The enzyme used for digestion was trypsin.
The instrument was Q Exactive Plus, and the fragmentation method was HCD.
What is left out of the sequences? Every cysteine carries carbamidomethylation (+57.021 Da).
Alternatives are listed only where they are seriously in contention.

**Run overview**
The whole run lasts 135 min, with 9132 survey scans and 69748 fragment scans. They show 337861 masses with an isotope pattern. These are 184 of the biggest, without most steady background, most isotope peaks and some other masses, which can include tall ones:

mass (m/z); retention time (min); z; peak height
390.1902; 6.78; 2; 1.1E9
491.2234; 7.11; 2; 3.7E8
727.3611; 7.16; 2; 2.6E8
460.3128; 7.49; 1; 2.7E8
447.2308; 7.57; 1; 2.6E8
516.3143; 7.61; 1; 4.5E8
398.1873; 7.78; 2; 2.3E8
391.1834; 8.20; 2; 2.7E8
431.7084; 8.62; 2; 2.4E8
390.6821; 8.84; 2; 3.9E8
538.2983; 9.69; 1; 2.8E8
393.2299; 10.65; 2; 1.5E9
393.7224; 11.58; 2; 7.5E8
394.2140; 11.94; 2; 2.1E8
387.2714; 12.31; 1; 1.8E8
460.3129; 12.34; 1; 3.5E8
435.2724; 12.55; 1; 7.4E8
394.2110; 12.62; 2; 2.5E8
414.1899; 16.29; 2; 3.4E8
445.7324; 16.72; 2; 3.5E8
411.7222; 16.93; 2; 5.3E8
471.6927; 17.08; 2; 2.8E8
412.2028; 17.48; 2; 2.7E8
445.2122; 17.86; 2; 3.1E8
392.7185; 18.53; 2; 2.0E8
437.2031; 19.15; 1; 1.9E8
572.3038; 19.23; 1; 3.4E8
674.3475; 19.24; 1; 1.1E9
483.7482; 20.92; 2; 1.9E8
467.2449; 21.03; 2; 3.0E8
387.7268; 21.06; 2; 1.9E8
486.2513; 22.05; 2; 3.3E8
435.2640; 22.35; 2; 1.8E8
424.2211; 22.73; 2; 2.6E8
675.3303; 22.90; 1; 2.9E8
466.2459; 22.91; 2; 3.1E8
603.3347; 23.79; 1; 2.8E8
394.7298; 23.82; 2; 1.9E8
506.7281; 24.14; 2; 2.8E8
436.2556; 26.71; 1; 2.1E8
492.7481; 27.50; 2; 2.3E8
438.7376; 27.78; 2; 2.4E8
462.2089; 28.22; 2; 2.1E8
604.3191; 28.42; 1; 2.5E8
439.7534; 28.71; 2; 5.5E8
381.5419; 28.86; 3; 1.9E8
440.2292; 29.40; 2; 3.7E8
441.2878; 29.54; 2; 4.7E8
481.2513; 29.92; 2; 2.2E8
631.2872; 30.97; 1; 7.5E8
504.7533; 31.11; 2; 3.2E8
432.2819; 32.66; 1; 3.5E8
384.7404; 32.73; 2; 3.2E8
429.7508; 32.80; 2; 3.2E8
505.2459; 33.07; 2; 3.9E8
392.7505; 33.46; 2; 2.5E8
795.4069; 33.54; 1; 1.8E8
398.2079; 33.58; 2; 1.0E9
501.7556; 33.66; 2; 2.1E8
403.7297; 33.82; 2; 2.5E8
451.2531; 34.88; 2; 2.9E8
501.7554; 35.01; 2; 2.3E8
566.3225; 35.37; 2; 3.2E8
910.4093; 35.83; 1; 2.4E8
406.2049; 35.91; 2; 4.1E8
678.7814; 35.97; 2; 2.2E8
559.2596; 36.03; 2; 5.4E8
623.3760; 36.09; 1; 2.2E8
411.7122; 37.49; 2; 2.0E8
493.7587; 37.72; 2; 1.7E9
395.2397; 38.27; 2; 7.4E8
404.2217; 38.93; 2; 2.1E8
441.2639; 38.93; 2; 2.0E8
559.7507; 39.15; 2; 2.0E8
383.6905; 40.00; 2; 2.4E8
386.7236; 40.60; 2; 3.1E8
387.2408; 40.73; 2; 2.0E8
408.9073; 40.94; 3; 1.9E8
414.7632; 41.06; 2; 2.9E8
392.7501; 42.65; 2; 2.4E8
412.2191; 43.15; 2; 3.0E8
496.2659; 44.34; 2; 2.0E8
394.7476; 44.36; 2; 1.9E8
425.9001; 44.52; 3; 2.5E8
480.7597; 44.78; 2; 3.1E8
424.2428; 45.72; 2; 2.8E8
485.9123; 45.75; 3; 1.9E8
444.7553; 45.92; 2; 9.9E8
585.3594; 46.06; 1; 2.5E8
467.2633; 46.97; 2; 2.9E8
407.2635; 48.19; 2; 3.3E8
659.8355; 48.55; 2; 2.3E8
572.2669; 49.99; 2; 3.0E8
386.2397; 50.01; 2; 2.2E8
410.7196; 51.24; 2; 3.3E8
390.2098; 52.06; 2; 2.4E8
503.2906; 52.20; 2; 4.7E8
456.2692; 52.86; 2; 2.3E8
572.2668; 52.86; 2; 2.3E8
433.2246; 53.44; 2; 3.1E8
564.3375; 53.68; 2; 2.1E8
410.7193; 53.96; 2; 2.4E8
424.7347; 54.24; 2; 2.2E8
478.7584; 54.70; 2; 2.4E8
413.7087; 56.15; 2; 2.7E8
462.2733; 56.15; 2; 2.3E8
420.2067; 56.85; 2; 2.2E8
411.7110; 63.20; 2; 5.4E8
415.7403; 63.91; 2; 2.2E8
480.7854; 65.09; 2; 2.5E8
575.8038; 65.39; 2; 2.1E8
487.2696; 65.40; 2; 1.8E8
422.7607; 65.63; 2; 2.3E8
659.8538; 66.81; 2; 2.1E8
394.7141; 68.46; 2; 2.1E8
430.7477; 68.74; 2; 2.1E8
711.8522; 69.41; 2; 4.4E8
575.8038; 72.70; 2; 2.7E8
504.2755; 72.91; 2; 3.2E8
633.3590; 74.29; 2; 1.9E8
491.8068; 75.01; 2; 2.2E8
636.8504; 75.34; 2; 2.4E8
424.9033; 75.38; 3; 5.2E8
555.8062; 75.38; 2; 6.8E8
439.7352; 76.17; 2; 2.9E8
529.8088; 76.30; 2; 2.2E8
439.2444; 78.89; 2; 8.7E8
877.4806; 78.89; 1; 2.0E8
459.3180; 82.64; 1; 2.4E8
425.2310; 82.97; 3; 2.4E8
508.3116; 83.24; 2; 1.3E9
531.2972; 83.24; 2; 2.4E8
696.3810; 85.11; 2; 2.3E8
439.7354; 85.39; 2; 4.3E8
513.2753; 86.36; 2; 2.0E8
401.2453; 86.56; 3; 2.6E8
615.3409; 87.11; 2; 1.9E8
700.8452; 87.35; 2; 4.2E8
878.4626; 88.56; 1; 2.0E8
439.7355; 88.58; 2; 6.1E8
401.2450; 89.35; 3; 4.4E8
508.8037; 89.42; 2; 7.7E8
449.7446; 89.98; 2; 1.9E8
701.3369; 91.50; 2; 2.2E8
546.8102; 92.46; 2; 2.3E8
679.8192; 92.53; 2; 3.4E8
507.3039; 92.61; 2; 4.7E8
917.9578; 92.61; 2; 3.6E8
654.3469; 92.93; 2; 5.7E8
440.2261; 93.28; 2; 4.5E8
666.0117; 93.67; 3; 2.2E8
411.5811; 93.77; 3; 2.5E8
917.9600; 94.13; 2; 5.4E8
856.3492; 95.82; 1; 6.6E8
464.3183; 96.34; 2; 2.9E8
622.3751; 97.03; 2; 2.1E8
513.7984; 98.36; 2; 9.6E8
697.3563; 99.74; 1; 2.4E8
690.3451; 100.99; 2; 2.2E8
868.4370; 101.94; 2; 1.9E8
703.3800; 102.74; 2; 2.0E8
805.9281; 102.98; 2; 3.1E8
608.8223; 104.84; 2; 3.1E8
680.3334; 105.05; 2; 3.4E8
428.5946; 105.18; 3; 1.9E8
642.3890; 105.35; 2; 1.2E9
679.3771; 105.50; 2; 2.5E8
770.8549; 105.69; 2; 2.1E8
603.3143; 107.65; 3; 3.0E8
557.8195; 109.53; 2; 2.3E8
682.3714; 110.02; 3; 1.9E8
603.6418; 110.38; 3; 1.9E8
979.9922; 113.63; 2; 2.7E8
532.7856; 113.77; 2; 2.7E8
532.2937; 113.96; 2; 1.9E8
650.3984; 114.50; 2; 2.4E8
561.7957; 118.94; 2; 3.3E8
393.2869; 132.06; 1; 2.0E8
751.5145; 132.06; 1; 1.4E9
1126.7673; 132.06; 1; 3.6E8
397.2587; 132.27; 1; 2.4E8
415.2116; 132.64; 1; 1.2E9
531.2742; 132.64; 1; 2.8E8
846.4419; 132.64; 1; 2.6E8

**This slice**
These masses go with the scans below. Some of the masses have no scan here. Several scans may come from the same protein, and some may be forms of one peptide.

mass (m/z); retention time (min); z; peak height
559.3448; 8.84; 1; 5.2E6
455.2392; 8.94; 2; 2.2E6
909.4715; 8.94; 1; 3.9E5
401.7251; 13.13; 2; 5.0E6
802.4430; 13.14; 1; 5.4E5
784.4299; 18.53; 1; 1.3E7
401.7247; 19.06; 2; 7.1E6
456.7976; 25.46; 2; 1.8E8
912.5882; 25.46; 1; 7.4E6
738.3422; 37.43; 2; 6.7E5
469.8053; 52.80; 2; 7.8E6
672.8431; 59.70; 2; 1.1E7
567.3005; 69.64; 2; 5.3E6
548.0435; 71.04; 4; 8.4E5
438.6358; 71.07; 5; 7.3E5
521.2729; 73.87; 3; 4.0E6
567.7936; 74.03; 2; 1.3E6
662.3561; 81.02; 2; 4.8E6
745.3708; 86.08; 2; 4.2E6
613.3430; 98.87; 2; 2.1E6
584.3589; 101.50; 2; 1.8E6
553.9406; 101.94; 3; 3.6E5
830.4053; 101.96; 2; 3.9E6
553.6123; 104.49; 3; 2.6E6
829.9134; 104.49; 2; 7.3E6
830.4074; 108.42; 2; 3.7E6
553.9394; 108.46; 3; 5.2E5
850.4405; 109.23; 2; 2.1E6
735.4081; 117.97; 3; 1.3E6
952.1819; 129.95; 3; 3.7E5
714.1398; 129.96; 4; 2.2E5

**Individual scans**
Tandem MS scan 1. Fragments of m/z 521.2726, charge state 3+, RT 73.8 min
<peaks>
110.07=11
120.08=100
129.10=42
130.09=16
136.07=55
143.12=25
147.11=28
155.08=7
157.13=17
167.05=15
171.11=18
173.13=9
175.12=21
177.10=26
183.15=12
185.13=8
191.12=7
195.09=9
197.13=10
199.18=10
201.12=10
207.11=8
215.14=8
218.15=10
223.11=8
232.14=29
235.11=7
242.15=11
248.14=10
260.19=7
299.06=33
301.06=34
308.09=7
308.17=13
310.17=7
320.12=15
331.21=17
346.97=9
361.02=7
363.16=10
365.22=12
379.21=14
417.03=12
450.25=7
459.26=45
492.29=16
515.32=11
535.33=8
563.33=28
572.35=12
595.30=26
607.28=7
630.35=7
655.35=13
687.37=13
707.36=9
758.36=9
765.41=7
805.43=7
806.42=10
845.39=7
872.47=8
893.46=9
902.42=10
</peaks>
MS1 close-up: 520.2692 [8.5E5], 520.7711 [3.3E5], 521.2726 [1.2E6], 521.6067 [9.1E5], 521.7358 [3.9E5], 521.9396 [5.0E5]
What each peak is: 147.11: y1 +K, 218.15: y2 +A, 365.22: y3 +F, 595.30: y5 +TE, 758.36: y6 +Y, 902.42: y8 +GS, 185.13: b2 +AL, 242.15: b3 +G, 379.21: b4 +H, 492.29: b5 +L, 563.33: b6 +A, 129.10: y1-H2O, 130.09: y1-NH3, 201.12: y2-NH3, 157.13: a2, 535.33: a6, 308.17: internal LGH, 110.07: imm(H), 120.08: imm(F), 136.07: imm(Y)
Candidate: ALGHLAPGSYTEFAK 99%

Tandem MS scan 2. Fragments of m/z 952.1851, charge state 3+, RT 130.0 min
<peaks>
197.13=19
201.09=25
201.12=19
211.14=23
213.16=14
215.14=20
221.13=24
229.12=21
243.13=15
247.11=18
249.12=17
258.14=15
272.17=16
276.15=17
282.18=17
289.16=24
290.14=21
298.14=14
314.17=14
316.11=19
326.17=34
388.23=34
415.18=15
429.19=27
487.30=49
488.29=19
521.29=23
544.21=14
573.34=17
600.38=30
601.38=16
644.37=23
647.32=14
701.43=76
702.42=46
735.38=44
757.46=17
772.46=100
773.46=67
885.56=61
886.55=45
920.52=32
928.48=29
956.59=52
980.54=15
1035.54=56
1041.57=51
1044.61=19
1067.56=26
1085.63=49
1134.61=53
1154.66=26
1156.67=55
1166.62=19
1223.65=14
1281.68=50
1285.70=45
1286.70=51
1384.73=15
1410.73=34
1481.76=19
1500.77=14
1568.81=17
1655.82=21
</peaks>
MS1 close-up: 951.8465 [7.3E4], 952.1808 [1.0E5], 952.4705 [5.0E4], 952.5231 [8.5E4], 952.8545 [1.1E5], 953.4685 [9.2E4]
What each peak is: 289.16: y2 +NR, 388.23: y3 +V, 487.30: y4 +V, 600.38: y5 +L, 701.43: y6 +T, 772.46: y7 +A, 885.56: y8 +L, 956.59: y9 +A, 1085.63: y10 +E, 1156.67: y11 +A, 1285.70: y12 +E, 1067.56: b21-H2O(2+), 282.18: internal PLA, 314.17: internal IAE, 316.11: internal AED, 415.18: internal AEDV, 429.19: internal IAED, 1286.70: y12 13C
Candidate: VMQ(+0.98)TGKPLAIIAEDVEAEALATLVVNR as its M+2 isotope 55%; or VMQTGKPLAIIAEDVEAEALATLVVNR as its M+3 isotope 35%
The 1 Da shift has two readings: isotope or deamidation.

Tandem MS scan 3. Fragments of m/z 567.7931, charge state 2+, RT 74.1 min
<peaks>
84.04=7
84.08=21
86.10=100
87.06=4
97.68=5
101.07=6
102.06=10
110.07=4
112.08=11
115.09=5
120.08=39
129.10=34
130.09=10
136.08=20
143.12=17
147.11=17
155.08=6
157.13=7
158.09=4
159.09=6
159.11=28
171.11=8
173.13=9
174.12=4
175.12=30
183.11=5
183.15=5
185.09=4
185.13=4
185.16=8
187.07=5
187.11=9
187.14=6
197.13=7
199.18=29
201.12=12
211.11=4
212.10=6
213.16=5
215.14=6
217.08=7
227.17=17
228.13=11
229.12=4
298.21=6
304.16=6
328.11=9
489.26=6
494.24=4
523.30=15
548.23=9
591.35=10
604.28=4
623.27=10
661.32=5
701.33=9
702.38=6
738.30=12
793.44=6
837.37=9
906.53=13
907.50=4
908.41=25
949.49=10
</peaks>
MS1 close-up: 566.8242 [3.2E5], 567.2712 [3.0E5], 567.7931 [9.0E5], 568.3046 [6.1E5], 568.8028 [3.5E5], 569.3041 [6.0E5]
What each peak is: 175.12: y1 +R, 494.24: y4 +GFD, 623.27: y5 +Q(+0.98), 738.30: y6 +D, 837.37: y7 +V, 908.41: y8 +A, 227.17: b2 +LL, 298.21: b3 +A, 158.09: y1-NH3, 199.18: a2, 86.10: imm(L/I), 120.08: imm(F)
Candidate: LLAVDQ(+0.98)GFDR 98%

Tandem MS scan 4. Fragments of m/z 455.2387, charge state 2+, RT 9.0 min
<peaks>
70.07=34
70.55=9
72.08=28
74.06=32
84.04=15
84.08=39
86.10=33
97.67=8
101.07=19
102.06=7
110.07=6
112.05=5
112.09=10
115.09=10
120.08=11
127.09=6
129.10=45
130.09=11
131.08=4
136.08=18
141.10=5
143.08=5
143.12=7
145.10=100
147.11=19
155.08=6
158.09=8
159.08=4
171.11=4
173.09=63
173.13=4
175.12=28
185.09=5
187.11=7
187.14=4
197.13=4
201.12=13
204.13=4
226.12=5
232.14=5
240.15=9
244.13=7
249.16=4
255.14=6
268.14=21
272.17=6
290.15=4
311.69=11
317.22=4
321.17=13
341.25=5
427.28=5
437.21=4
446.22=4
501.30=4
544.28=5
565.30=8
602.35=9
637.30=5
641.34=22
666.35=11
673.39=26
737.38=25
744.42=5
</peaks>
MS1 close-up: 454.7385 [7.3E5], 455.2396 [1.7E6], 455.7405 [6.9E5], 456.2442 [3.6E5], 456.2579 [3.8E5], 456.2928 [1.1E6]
What each peak is: 147.11: y1 +K, 317.22: y3 +AV, 565.30: y5 +TM(+15.99), 666.35: y6 +T, 737.38: y7 +A, 173.09: b2 +TA, 244.13: b3 +A, 446.22: b5 +TT, 129.10: y1-H2O, 130.09: y1-NH3, 501.30: y5-CH4SO, 602.35: y6-CH4SO, 673.39: y7-CH4SO, 744.42: y8-CH4SO, 155.08: b2-H2O, 226.12: b3-H2O, 74.06: a1, 145.10: a2, 72.08: imm(V), 84.08: imm(K-NH3)
Candidate: TAATTM(+15.99)AVK 99%

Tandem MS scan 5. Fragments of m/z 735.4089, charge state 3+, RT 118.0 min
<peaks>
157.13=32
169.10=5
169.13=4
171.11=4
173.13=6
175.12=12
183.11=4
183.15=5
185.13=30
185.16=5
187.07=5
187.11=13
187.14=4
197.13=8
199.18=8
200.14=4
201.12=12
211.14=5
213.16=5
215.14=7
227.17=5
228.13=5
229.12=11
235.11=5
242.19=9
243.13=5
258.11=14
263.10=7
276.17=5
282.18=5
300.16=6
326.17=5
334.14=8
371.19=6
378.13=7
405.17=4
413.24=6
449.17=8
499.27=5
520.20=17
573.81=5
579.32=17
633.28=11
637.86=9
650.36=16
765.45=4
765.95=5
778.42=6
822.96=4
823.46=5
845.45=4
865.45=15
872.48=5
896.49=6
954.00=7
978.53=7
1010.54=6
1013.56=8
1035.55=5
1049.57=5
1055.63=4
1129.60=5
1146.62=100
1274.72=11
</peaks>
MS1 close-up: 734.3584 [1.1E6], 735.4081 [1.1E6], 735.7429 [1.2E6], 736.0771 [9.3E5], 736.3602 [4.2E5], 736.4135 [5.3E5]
What each peak is: 175.12: y1 +R, 276.17: y2 +T, 579.32: y5 +GFV, 650.36: y6 +A, 778.42: y7 +Q, 865.45: y8 +S, 978.53: y9 +L, 1049.57: y10 +A, 1146.62: y11 +P, 573.81: y11(2+), 1274.72: y12 +K, 637.86: y12(2+), 765.45: y15(2+) +AAL, 822.96: y16(2+) +D, 896.49: y17(2+) +F, 954.00: y18(2+) +D, 1010.54: y19(2+) +I, 185.13: b2 +AL, 413.24: b4 +ID, 1129.60: y11-NH3, 157.13: a2, 169.10: internal PA, 173.13: internal LS-CO, 183.11: internal LS-H2O, 187.07: internal DA, 199.18: internal LI-CO, 201.12: internal LS, 227.17: internal LI, 229.12: internal ID, 235.11: internal DF-CO, 242.19: internal LK, 258.11: internal DAA, 263.10: internal DF, 282.18: internal PAL, 334.14: internal FDA, 371.19: internal DAAL, 378.13: internal DFD, 405.17: internal FDAA, 449.17: internal DFDA, 765.95: y15(2+) 13C, 823.46: y16(2+) 13C
Candidate: ALIDFDAALKPALSQAGFVTR 99%

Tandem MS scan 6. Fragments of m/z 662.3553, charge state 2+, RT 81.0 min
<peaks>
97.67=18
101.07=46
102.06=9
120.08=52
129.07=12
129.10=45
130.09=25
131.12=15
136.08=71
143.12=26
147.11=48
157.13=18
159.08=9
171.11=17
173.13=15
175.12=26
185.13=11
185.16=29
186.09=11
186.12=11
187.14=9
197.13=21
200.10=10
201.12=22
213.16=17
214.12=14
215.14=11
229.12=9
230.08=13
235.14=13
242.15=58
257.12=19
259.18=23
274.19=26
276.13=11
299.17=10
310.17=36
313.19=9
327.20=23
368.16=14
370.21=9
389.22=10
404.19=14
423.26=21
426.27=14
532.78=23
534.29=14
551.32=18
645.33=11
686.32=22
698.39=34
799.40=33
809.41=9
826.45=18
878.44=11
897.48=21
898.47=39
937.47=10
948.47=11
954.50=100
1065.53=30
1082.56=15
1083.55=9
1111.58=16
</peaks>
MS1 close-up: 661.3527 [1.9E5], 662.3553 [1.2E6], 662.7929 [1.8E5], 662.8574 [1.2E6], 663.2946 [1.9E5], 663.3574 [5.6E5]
What each peak is: 147.11: y1 +K, 310.17: y2 +Y, 423.26: y3 +L, 551.32: y4 +Q, 698.39: y5 +F, 826.45: y6 +Q, 897.48: y7 +A, 954.50: y8 +G, 1082.56: y9 +Q, 129.07: b2 +AG, 242.15: b3 +L, 370.21: b4 +Q, 129.10: y1-H2O, 130.09: y1-NH3, 534.29: y4-NH3, 809.41: y6-NH3, 937.47: y8-NH3, 1065.53: y9-NH3, 101.07: a2, 143.12: internal GL-CO, 171.11: internal GL, 186.09: internal QG, 200.10: internal AQ, 257.12: internal QGA, 276.13: internal QF, 299.17: internal GLQ, 389.22: internal FQL, 404.19: internal QFQ, 120.08: imm(F), 136.08: imm(Y)
Candidate: AGLQGAQFQLYK 99%

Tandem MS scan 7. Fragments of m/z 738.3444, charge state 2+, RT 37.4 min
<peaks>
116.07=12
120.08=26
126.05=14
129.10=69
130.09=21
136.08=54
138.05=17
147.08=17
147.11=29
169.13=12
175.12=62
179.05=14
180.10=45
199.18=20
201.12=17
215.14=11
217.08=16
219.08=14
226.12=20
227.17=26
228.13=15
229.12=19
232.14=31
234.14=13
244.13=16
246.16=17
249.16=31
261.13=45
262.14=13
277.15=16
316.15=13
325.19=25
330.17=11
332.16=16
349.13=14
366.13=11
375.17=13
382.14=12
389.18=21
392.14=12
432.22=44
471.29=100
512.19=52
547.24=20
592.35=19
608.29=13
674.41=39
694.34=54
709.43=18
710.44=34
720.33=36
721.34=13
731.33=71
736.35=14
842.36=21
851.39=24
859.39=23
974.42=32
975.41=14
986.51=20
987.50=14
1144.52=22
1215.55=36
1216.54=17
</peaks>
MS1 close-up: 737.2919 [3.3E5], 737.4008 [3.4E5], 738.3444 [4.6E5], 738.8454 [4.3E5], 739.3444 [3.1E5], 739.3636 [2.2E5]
What each peak is: 175.12: y1 +R, 246.16: y2 +A, 432.22: y4 +GE, 547.24: y5 +N(+0.98), 731.33: y7 +PS, 859.39: y8 +Q, 974.42: y9 +D, 1144.52: y11 +GI, 1215.55: y12 +A, 261.13: b2 +IM(+15.99), 332.16: b3 +A, 389.18: b4 +G, 842.36: y8-NH3, 325.19: b4-CH4SO
Candidate: IM(+15.99)AGIDQPSN(+0.98)GEAR 99%

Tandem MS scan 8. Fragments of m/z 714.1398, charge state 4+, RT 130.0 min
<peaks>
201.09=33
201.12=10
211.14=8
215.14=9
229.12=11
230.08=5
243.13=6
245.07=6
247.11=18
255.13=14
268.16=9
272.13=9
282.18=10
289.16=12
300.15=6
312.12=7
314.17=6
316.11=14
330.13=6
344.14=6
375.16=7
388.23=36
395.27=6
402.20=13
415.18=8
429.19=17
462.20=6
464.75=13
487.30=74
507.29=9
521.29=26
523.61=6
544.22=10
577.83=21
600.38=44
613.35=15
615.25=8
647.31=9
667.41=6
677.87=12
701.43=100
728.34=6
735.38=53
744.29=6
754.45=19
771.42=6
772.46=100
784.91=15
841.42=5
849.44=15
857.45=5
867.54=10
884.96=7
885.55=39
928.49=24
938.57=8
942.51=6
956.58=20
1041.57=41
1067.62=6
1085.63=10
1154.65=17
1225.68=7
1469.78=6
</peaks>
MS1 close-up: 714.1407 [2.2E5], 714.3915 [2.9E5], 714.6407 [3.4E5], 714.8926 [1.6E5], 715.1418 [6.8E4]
What each peak is: 289.16: y2 +NR, 388.23: y3 +V, 487.30: y4 +V, 600.38: y5 +L, 701.43: y6 +T, 772.46: y7 +A, 885.55: y8 +L, 956.58: y9 +A, 1085.63: y10 +E, 754.45: y7-H2O, 867.54: y8-H2O, 938.57: y9-H2O, 1067.62: y10-H2O, 201.09: internal AE, 201.12: internal VE-CO, 211.14: internal PL, 215.14: internal TL, 229.12: internal VE, 245.07: internal ED, 282.18: internal PLA, 300.15: internal VEA, 312.12: internal EAE-H2O, 314.17: internal IAE, 316.11: internal AED, 330.13: internal EAE, 344.14: internal EDV, 395.27: internal PLAI, 415.18: internal AEDV, 429.19: internal IAED
Candidate: VMQ(+0.98)TGKPLAIIAEDVEAEALATLVVNR as its M+1 isotope 60%; or VMQTGKPLAIIAEDVEAEALATLVVNR as its M+2 isotope 25%
The 1 Da shift has two readings: isotope or deamidation.

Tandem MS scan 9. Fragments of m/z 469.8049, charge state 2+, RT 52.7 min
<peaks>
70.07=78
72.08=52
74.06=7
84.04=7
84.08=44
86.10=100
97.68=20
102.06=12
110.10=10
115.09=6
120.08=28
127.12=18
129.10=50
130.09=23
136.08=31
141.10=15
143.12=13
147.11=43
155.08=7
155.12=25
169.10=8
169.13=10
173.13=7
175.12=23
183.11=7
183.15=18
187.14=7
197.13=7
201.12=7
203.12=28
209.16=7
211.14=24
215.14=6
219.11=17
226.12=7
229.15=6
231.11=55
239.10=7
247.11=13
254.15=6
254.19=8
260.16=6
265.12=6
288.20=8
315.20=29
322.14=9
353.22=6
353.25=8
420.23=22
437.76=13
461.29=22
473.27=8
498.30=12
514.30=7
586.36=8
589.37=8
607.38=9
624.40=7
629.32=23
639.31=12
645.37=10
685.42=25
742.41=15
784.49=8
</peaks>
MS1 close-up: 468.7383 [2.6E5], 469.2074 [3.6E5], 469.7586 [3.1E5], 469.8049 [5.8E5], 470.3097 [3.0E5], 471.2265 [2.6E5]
What each peak is: 147.11: y1 +K, 315.20: y3 +PA, 473.27: y5 +SA, 586.36: y6 +I, 685.42: y7 +V, 784.49: y8 +V, 155.12: b1 +(+26.02)-K, 254.19: b2 +V, 353.25: b3 +V, 624.40: b6 +ISA, 129.10: y1-H2O, 130.09: y1-NH3, 201.12: y2-NH3, 607.38: b6-NH3, 127.12: a1, 461.29: prec-NH3(2+), 141.10: internal AP-CO, 169.10: internal AP, 70.07: imm(P), 72.08: imm(V), 84.08: imm(K-NH3), 86.10: imm(L/I)
Candidate: (+26.02)-KVVISAPAK 85%; or something else 15%

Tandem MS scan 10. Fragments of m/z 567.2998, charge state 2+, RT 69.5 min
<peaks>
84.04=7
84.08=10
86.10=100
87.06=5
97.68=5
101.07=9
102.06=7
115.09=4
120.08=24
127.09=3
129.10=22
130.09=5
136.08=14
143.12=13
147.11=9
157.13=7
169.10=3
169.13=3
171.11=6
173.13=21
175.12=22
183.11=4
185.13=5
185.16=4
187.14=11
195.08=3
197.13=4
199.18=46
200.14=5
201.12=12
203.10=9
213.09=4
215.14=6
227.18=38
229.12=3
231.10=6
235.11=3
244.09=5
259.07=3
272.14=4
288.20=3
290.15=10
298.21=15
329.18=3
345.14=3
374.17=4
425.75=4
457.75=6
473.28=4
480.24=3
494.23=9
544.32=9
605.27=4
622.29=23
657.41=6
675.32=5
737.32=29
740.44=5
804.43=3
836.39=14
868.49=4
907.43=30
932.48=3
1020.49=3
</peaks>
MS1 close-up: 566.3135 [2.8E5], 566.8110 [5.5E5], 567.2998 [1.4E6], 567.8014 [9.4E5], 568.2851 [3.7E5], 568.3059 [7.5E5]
Compared with scan 3, the neutral mass is about 0.99 Da lighter. The peaks in common include that scan's b2, b3, y1 and y4. Shifted by that mass: scan 3's y5 to 622.29, y6 to 737.32, y7 to 836.39, y8 to 907.43.
What each peak is: 175.12: y1 +R, 290.15: y2 +D, 494.23: y4 +GF, 622.29: y5 +Q, 737.32: y6 +D, 836.39: y7 +V, 907.43: y8 +A, 227.18: b2 +LL, 298.21: b3 +A, 272.14: y2-H2O, 605.27: y5-NH3, 199.18: a2, 143.12: internal AV-CO, 157.13: internal LA-CO, 171.11: internal AV, 185.13: internal LA, 244.09: internal DQ, 84.04: imm(Q-NH3), 86.10: imm(L/I), 101.07: imm(Q), 120.08: imm(F)
Candidate: LLAVDQGFDR 99%

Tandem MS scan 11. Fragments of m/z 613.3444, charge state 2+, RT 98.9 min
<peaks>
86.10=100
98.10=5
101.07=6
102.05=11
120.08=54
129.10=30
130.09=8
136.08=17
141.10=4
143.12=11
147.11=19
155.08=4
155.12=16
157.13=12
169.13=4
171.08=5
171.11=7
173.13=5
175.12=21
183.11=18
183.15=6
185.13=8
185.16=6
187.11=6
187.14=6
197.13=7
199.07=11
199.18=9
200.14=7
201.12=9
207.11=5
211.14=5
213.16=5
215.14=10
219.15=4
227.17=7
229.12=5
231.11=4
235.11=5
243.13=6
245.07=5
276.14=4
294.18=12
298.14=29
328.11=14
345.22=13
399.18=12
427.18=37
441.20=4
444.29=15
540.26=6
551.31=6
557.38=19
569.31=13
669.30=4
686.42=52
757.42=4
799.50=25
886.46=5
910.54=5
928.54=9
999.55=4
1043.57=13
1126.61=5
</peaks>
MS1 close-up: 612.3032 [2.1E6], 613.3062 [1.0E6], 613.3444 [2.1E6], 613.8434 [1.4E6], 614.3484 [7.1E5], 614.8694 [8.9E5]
What each peak is: 175.12: y1 +R, 345.22: y3 +GI, 444.29: y4 +V, 557.38: y5 +I, 686.42: y6 +E, 799.50: y7 +I, 928.54: y8 +E, 1043.57: y9 +D, 183.11: b2 +(+26.02)-VG, 298.14: b3 +D, 427.18: b4 +E, 540.26: b5 +I, 669.30: b6 +E, 910.54: y8-H2O, 98.10: a1, 155.12: a2, 399.18: a4, 143.12: internal GI-CO, 171.11: internal GI, 185.16: internal IV-CO, 213.16: internal IV, 215.14: internal EI-CO, 243.13: internal EI, 245.07: internal DE, 86.10: imm(L/I), 102.05: imm(E)
Candidate: (+26.02)-VGDEIEIVGIR 80%; or something else 20%

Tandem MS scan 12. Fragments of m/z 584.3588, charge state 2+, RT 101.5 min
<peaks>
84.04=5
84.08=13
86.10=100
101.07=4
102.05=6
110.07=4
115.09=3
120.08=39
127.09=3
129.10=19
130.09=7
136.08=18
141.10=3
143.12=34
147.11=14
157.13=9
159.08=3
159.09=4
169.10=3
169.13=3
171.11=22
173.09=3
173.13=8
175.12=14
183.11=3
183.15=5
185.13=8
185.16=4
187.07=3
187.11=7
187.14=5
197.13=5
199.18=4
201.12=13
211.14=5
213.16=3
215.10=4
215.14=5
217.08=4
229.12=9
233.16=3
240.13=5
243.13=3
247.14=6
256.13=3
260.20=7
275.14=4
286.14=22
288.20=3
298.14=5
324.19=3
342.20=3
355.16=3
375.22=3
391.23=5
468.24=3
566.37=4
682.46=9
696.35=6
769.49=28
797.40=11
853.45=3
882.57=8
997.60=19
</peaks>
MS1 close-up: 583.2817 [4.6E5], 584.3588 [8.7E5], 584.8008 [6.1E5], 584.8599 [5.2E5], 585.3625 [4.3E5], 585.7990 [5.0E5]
What each peak is: 175.12: y1 +R, 682.46: y6, 769.49: y7 +S, 882.57: y8 +L, 997.60: y9 +N(+0.98), 171.11: b2 +AV, 286.14: b3 +N(+0.98), 566.37: y5-NH3, 468.24: b5-H2O, 143.12: a2, 169.10: internal SV-H2O, 169.13: internal VP-CO, 173.13: internal LS-CO, 183.11: internal LS-H2O, 183.15: internal PL-CO, 185.16: internal LV-CO, 187.11: internal SV, 197.13: internal VP, 201.12: internal LS, 211.14: internal PL, 213.16: internal LV, 215.10: internal VN(+0.98), 229.12: internal N(+0.98)L, 86.10: imm(L/I)
Candidate: AVN(+0.98)LSVPLVVR 99%

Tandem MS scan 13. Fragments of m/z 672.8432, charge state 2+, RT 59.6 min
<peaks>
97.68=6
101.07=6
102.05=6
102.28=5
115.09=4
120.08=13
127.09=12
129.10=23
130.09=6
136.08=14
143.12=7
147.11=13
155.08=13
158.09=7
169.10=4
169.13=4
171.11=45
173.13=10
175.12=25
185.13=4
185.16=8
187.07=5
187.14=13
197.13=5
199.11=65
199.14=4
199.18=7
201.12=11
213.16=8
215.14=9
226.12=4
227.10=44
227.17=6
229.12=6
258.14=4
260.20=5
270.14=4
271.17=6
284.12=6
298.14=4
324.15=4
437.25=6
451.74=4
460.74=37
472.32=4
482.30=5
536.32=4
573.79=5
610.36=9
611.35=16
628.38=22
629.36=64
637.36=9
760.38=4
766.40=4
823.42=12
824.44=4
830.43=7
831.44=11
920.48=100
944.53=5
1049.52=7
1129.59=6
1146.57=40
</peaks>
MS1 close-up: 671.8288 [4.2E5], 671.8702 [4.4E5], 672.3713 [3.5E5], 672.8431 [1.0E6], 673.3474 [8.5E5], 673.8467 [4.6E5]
What each peak is: 175.12: y1 +R, 437.25: y3 +YV, 536.32: y4 +V, 637.36: y5 +T, 766.40: y6 +E, 823.42: y7 +G, 920.48: y8 +P, 460.74: y8(2+), 1049.52: y9 +E, 1146.57: y10 +P, 573.79: y10(2+), 199.11: b2 +(+26.02)-TA, 158.09: y1-NH3, 451.74: y8-H2O(2+), 171.11: a2, 127.09: internal PG-CO, 155.08: internal PG, 169.10: internal AP, 173.13: internal TV-CO, 187.07: internal GE, 201.12: internal TV, 227.10: internal PE, 284.12: internal EPG, 298.14: internal APE, 324.15: internal PEP, 102.05: imm(E), 136.08: imm(Y)
Candidate: (+26.02)-TAPEPGETVYVR 70%; or something else 30%

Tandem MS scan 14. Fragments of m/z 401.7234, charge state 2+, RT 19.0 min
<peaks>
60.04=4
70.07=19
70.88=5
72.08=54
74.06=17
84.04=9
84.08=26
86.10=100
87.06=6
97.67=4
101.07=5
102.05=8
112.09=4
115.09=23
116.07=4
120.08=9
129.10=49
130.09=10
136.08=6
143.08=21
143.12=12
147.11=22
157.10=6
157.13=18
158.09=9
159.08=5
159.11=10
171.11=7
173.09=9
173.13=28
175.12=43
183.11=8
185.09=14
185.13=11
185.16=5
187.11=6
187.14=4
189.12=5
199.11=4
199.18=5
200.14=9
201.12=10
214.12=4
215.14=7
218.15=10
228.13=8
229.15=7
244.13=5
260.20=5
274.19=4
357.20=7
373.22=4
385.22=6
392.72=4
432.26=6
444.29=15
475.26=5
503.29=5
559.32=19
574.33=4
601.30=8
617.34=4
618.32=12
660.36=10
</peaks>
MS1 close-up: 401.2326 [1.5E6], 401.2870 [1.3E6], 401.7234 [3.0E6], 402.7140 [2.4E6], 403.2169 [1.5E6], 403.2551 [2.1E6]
What each peak is: 175.12: y1 +R, 432.26: y3 +EK, 660.36: y5 +VE, 143.08: b2 +AA, 158.09: y1-NH3, 357.20: y6-H2O(2+), 115.09: a2, 392.72: prec-H2O(2+), 72.08: imm(V), 84.04: imm(E-H2O), 84.08: imm(K-NH3), 102.05: imm(E), 112.09: imm(R-NH3)
Candidate: AAVEEKR 55%; or IADAEKR 15%; or something else 30%
The evidence is split between these peptides.

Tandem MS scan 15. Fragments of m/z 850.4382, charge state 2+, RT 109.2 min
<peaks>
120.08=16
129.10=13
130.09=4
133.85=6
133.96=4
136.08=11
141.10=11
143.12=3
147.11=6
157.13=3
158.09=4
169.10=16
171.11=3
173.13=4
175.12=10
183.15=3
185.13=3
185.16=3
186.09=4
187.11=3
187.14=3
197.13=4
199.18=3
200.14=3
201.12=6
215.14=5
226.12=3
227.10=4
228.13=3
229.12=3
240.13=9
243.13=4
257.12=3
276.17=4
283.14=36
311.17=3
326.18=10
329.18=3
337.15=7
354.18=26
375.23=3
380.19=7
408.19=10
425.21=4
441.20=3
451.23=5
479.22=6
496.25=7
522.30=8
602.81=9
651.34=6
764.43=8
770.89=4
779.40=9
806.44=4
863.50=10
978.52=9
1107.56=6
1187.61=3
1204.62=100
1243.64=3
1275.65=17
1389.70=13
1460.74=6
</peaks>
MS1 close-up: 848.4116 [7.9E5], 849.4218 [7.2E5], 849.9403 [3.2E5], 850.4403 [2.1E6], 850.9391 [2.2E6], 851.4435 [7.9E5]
What each peak is: 175.12: y1 +R, 276.17: y2 +T, 375.23: y3 +V, 522.30: y4 +F, 651.34: y5 +E, 764.43: y6 +I, 863.50: y7 +V, 978.52: y8 +D, 1107.56: y9 +E, 1204.62: y10 +P, 602.81: y10(2+), 1275.65: y11 +A, 1389.70: y12 +N, 1460.74: y13 +A, 779.40: y14(2+) +P, 240.13: b3 +AAP, 311.17: b4 +A, 425.21: b5 +N, 496.25: b6 +A, 158.09: y1-NH3, 770.89: y14-NH3(2+), 408.19: b5-NH3, 479.22: b6-NH3, 141.10: internal AP-CO, 169.10: internal AP, 173.13: internal VT-CO, 186.09: internal AN, 201.12: internal VT, 215.14: internal IE-CO, 227.10: internal PE, 243.13: internal IE, 257.12: internal ANA, 283.14: internal PAN, 354.18: internal APAN, 441.20: internal PEDV, 451.23: internal PANAP, 120.08: imm(F)
Candidate: AAPANAPEDVIEFVTR 99%

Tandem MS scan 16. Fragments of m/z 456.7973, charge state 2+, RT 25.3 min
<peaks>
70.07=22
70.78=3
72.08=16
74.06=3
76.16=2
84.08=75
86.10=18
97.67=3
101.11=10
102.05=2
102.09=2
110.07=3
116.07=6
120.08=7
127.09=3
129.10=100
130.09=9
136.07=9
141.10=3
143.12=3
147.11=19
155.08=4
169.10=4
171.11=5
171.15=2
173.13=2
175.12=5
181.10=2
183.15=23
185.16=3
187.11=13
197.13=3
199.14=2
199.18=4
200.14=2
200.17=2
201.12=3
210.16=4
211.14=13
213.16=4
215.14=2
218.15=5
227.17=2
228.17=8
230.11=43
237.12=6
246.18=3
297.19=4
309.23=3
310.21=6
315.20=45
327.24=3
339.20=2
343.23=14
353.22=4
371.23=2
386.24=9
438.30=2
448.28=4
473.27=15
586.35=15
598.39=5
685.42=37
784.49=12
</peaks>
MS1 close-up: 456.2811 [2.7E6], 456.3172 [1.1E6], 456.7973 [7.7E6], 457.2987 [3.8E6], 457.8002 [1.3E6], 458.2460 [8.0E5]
Relative to scan 9, this peptide measures about 26.02 Da lighter. The peaks in common include scan 9's y1, y3, y5, y6, y7 and y8. Shifted by that mass: that scan's b2 to 228.17, b3 to 327.24, b6 to 598.39.
What each peak is: 147.11: y1 +K, 218.15: y2 +A, 315.20: y3 +P, 386.24: y4 +A, 473.27: y5 +S, 586.35: y6 +I, 685.42: y7 +V, 784.49: y8 +V, 228.17: b2 +KV, 327.24: b3 +V, 598.39: b6 +ISA, 129.10: y1-H2O, 130.09: y1-NH3, 200.14: y2-H2O, 201.12: y2-NH3, 297.19: y3-H2O, 210.16: b2-H2O, 211.14: b2-NH3, 309.23: b3-H2O, 310.21: b3-NH3, 101.11: a1, 200.17: a2, 448.28: prec-NH3(2+), 141.10: internal AP-CO, 169.10: internal AP, 171.15: internal VV-CO, 185.16: internal VI-CO, 199.14: internal VV, 213.16: internal VI, 371.23: internal VISA, 70.07: imm(P), 72.08: imm(V), 84.08: imm(K-NH3), 86.10: imm(L/I)
Candidate: KVVISAPAK 99%

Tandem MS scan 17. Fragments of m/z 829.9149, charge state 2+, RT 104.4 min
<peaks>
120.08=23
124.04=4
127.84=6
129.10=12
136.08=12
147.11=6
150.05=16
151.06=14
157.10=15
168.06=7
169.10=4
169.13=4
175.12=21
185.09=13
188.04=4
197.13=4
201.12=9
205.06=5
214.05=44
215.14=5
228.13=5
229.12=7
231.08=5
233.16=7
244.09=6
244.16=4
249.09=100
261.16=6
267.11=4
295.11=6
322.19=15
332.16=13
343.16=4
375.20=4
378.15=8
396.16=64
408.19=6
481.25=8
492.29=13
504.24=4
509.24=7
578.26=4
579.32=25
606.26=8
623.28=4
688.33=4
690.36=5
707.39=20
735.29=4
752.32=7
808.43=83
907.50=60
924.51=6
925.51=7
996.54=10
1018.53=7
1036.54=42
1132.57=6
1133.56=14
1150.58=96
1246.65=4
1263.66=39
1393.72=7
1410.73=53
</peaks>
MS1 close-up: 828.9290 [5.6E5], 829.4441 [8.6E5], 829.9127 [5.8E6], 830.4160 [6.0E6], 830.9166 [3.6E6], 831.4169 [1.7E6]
What each peak is: 175.12: y1 +R, 322.19: y2 +F, 492.29: y4 +GI, 579.32: y5 +S, 707.39: y6 +Q, 808.43: y7 +T, 907.50: y8 +V, 1036.54: y9 +E, 1150.58: y10 +N, 1263.66: y11 +L, 1410.73: y12 +F, 249.09: b2 +TM(+15.99), 396.16: b3 +F, 509.24: b4 +L, 623.28: b5 +N, 752.32: b6 +E, 690.36: y6-NH3, 1018.53: y9-H2O, 1132.57: y10-H2O, 1133.56: y10-NH3, 1246.65: y11-NH3, 1393.72: y12-NH3, 185.09: b2-CH4SO, 231.08: b2-H2O, 332.16: b3-CH4SO, 378.15: b3-H2O, 606.26: b5-NH3, 688.33: b6-CH4SO, 735.29: b6-NH3, 481.25: a4, 201.12: internal VT, 228.13: internal LN, 229.12: internal EV, 233.16: internal FL-CO, 244.09: internal NE, 261.16: internal FL, 267.11: internal M(+15.99)F-CO, 295.11: internal M(+15.99)F, 343.16: internal NEV, 375.20: internal FLN, 408.19: internal M(+15.99)FL, 504.24: internal FLNE, 120.08: imm(F)
Candidate: TM(+15.99)FLNEVTQSGIFR 99%

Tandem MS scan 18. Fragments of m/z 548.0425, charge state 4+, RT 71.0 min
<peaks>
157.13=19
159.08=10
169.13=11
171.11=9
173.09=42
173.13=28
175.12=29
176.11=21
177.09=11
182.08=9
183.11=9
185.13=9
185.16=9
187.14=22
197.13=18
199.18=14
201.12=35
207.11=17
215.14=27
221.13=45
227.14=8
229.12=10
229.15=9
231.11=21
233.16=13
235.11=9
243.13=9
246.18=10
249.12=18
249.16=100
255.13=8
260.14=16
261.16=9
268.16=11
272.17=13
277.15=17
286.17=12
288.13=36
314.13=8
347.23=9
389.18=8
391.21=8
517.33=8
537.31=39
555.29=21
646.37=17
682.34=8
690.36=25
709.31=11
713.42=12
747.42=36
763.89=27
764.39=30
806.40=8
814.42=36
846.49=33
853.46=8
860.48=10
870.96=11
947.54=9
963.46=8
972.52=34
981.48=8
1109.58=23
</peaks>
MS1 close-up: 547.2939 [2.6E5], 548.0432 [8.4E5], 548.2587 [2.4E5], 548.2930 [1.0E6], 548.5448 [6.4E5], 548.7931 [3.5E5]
What each peak is: 246.18: y2 +VK, 537.31: y5 +PGH, 972.52: y9, 1109.58: y10 +H, 555.29: y10(2+), 690.36: y13(2+) +GNV, 763.89: y14(2+) +F, 814.42: y15(2+) +T, 870.96: y16(2+) +L, 277.15: b2 +YI, 981.48: b9, 229.15: y2-NH3, 249.16: a2, 268.16: internal ITA-H2O, 286.17: internal ITA, 391.21: internal PGHV, 764.39: y14(2+) 13C
Candidate: YITALTFGNVHGSYKPGHVK 99%

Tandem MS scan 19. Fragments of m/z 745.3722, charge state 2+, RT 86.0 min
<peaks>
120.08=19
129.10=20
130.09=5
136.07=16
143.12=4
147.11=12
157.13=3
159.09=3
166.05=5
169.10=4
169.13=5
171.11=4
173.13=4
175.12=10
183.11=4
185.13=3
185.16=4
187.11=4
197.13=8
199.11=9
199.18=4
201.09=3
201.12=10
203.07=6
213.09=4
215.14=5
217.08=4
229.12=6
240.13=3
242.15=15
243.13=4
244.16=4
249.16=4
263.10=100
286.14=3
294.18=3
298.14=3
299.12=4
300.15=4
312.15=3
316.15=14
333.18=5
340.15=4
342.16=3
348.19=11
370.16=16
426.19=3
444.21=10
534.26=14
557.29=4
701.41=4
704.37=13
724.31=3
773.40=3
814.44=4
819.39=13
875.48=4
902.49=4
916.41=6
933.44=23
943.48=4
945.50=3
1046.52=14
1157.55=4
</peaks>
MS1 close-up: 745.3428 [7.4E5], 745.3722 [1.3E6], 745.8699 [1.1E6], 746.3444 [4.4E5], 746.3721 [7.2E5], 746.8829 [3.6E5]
What each peak is: 147.11: y1 +K, 348.19: y4 +GGS, 534.26: y5 +W, 704.37: y7 +GI, 819.39: y8 +D, 933.44: y9 +N, 1046.52: y10 +I, 203.07: b2 +SD, 316.15: b3 +L, 444.21: b4 +Q, 557.29: b5 +I, 129.10: y1-H2O, 130.09: y1-NH3, 916.41: y9-NH3, 1157.55: y11-NH3, 298.14: b3-H2O, 426.19: b4-H2O, 286.14: internal DGI, 159.09: imm(W)
Candidate: SDLQINDGIWGGSK 90%

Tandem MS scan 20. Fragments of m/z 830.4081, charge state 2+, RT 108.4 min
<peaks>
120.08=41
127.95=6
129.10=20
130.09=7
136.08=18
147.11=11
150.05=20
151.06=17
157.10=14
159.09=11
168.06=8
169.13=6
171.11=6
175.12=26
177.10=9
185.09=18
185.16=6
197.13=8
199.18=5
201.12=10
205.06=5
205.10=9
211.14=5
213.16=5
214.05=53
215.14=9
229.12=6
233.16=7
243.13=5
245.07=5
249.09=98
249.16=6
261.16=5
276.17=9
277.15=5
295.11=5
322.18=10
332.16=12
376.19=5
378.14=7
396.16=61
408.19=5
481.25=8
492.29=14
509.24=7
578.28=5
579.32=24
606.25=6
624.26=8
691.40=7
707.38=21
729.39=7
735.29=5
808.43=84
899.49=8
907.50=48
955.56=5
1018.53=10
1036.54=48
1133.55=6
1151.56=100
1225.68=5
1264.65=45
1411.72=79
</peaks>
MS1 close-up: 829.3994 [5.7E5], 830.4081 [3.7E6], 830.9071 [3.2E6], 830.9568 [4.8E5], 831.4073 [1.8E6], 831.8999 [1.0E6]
Compared with scan 17, this peptide measures about 0.99 Da heavier. Recurring here: that scan's y1, y2, y4, y5, y6, y7, y8 and y9. Shifted by that mass: scan 17's b5 to 624.26, y10 to 1151.56, y11 to 1264.65, y12 to 1411.72.
What each peak is: 175.12: y1 +R, 322.18: y2 +F, 492.29: y4 +GI, 579.32: y5 +S, 707.38: y6 +Q, 808.43: y7 +T, 907.50: y8 +V, 1036.54: y9 +E, 1151.56: y10 +N(+0.98), 1264.65: y11 +L, 1411.72: y12 +F, 249.09: b2 +TM(+15.99), 396.16: b3 +F, 509.24: b4 +L, 624.26: b5 +N(+0.98), 1018.53: y9-H2O, 1133.55: y10-H2O, 185.09: b2-CH4SO, 332.16: b3-CH4SO, 378.14: b3-H2O, 606.25: b5-H2O, 481.25: a4, 171.11: internal GI, 201.12: internal VT, 229.12: internal LN(+0.98), 233.16: internal FL-CO, 245.07: internal N(+0.98)E, 261.16: internal FL, 295.11: internal M(+15.99)F, 408.19: internal M(+15.99)FL, 120.08: imm(F)
Candidate: TM(+15.99)FLN(+0.98)EVTQSGIFR 99%

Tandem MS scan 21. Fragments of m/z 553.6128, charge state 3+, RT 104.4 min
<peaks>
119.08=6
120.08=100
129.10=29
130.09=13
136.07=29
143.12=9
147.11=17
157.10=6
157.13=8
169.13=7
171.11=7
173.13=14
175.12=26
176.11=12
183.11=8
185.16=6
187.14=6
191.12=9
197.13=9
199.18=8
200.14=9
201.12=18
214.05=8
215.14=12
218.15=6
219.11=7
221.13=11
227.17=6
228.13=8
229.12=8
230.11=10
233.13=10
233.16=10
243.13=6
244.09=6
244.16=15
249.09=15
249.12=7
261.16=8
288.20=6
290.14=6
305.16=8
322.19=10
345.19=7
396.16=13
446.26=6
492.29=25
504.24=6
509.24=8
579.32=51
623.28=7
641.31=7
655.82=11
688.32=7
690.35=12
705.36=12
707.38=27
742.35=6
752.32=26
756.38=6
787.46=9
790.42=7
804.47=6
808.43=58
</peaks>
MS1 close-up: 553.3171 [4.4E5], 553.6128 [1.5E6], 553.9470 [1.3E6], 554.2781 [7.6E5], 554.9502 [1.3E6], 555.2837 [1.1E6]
The same neutral mass as scan 17, in a different charge state and at about the same time. Shared peaks include that scan's b5, b6, y1, y2, y4, y5, y6 and y7.
What each peak is: 175.12: y1 +R, 322.19: y2 +F, 492.29: y4 +GI, 579.32: y5 +S, 707.38: y6 +Q, 808.43: y7 +T, 249.09: b2 +TM(+15.99), 396.16: b3 +F, 509.24: b4 +L, 623.28: b5 +N, 752.32: b6 +E, 305.16: y2-NH3, 690.35: y6-NH3, 345.19: y6-H2O(2+), 790.42: y7-H2O, 688.32: b6-CH4SO, 143.12: internal GI-CO, 171.11: internal GI, 173.13: internal VT-CO, 183.11: internal VT-H2O, 200.14: internal LN-CO, 201.12: internal VT, 228.13: internal LN, 229.12: internal EV, 230.11: internal TQ, 233.16: internal FL-CO, 244.09: internal NE, 261.16: internal FL, 120.08: imm(F)
Candidate: TM(+15.99)FLNEVTQSGIFR 99%

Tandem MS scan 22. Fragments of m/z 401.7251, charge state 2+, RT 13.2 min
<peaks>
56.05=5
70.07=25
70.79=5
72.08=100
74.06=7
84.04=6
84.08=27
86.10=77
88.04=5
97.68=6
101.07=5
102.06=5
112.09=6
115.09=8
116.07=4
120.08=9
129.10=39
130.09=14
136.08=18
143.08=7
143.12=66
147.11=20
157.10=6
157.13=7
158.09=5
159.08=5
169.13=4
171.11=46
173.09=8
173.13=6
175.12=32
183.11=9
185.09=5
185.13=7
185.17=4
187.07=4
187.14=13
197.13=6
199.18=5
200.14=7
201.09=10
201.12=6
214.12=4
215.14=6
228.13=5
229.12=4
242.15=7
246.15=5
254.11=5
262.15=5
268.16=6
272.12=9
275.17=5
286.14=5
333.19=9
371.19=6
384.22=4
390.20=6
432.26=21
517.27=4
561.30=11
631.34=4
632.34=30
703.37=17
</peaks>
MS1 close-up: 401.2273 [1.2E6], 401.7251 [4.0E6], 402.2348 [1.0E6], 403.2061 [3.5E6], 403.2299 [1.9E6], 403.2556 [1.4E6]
What each peak is: 175.12: y1 +R, 262.15: y2 +S, 333.19: y3 +A, 432.26: y4 +V, 561.30: y5 +E, 632.34: y6 +A, 703.37: y7 +A, 171.11: b2 +VA, 242.15: b3 +A, 371.19: b4 +E, 158.09: y1-NH3, 143.12: a2, 115.09: internal AA-CO, 143.08: internal AA, 159.08: internal AS, 173.09: internal AE-CO, 201.09: internal AE, 201.12: internal EV-CO, 229.12: internal EV, 254.11: internal AAE-H2O, 272.12: internal AAE, 72.08: imm(V), 84.04: imm(E-H2O), 102.06: imm(E), 112.09: imm(R-NH3)
Candidate: VAAEVASR 99%

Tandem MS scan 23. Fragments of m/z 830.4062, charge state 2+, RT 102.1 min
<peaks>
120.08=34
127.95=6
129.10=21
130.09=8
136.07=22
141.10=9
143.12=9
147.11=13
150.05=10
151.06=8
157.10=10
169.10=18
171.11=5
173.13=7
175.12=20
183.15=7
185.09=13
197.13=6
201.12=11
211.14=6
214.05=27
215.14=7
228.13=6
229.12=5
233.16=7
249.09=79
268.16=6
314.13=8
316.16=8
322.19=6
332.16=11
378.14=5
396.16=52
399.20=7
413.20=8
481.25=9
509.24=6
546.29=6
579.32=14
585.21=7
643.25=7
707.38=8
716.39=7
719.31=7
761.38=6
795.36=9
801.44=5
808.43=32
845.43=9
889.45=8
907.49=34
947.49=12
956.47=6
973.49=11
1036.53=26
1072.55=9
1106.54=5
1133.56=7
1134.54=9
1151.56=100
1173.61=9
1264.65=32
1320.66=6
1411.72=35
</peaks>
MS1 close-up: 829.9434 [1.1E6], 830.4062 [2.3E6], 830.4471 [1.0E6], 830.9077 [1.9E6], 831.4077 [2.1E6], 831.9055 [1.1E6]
Same precursor as scan 20, but 6 min earlier. Shared peaks include scan 20's y5, y6, y7, y8, y9, y10, y11 and y12.
What each peak is: 175.12: y1 +R, 322.19: y2 +F, 579.32: y5 +SGI, 707.38: y6 +Q, 808.43: y7 +T, 907.49: y8 +V, 1036.53: y9 +E, 1151.56: y10 +N(+0.98), 1264.65: y11 +L, 1411.72: y12 +F, 249.09: b2 +TM(+15.99), 396.16: b3 +F, 509.24: b4 +L, 1133.56: y10-H2O, 1134.54: y10-NH3, 185.09: b2-CH4SO, 332.16: b3-CH4SO, 378.14: b3-H2O, 481.25: a4, 143.12: internal GI-CO, 171.11: internal GI, 173.13: internal VT-CO, 201.12: internal VT, 229.12: internal LN(+0.98), 120.08: imm(F)
Candidate: TM(+15.99)FLN(+0.98)EVTQSGIFR 99%

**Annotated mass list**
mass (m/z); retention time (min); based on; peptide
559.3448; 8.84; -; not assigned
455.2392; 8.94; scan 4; TAATTM(+15.99)AVK
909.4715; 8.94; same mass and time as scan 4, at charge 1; TAATTM(+15.99)AVK
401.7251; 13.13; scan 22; VAAEVASR
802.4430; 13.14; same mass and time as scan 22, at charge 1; VAAEVASR
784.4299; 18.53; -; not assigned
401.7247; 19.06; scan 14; AAVEEKR (uncertain)
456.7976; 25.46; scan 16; KVVISAPAK
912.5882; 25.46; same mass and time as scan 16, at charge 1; KVVISAPAK
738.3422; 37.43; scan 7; IM(+15.99)AGIDQPSN(+0.98)GEAR
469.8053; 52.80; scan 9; (+26.02)-KVVISAPAK
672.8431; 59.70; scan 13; (+26.02)-TAPEPGETVYVR (uncertain)
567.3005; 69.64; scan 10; LLAVDQGFDR
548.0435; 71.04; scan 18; YITALTFGNVHGSYKPGHVK
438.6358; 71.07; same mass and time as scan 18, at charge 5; YITALTFGNVHGSYKPGHVK
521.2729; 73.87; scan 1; ALGHLAPGSYTEFAK
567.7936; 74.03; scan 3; LLAVDQ(+0.98)GFDR
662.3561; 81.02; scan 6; AGLQGAQFQLYK
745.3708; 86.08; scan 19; SDLQINDGIWGGSK
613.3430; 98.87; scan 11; (+26.02)-VGDEIEIVGIR (uncertain)
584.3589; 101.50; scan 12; AVN(+0.98)LSVPLVVR
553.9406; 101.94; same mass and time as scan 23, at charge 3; TM(+15.99)FLN(+0.98)EVTQSGIFR
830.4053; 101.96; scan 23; TM(+15.99)FLN(+0.98)EVTQSGIFR
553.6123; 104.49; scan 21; TM(+15.99)FLNEVTQSGIFR
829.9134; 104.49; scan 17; TM(+15.99)FLNEVTQSGIFR
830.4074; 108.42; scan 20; TM(+15.99)FLN(+0.98)EVTQSGIFR
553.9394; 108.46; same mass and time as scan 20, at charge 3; TM(+15.99)FLN(+0.98)EVTQSGIFR
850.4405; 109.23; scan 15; AAPANAPEDVIEFVTR
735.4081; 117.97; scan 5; ALIDFDAALKPALSQAGFVTR
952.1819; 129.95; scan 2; VMQ(+0.98)TGKPLAIIAEDVEAEALATLVVNR as its M+2 isotope (uncertain)
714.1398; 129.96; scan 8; VMQ(+0.98)TGKPLAIIAEDVEAEALATLVVNR as its M+1 isotope (uncertain)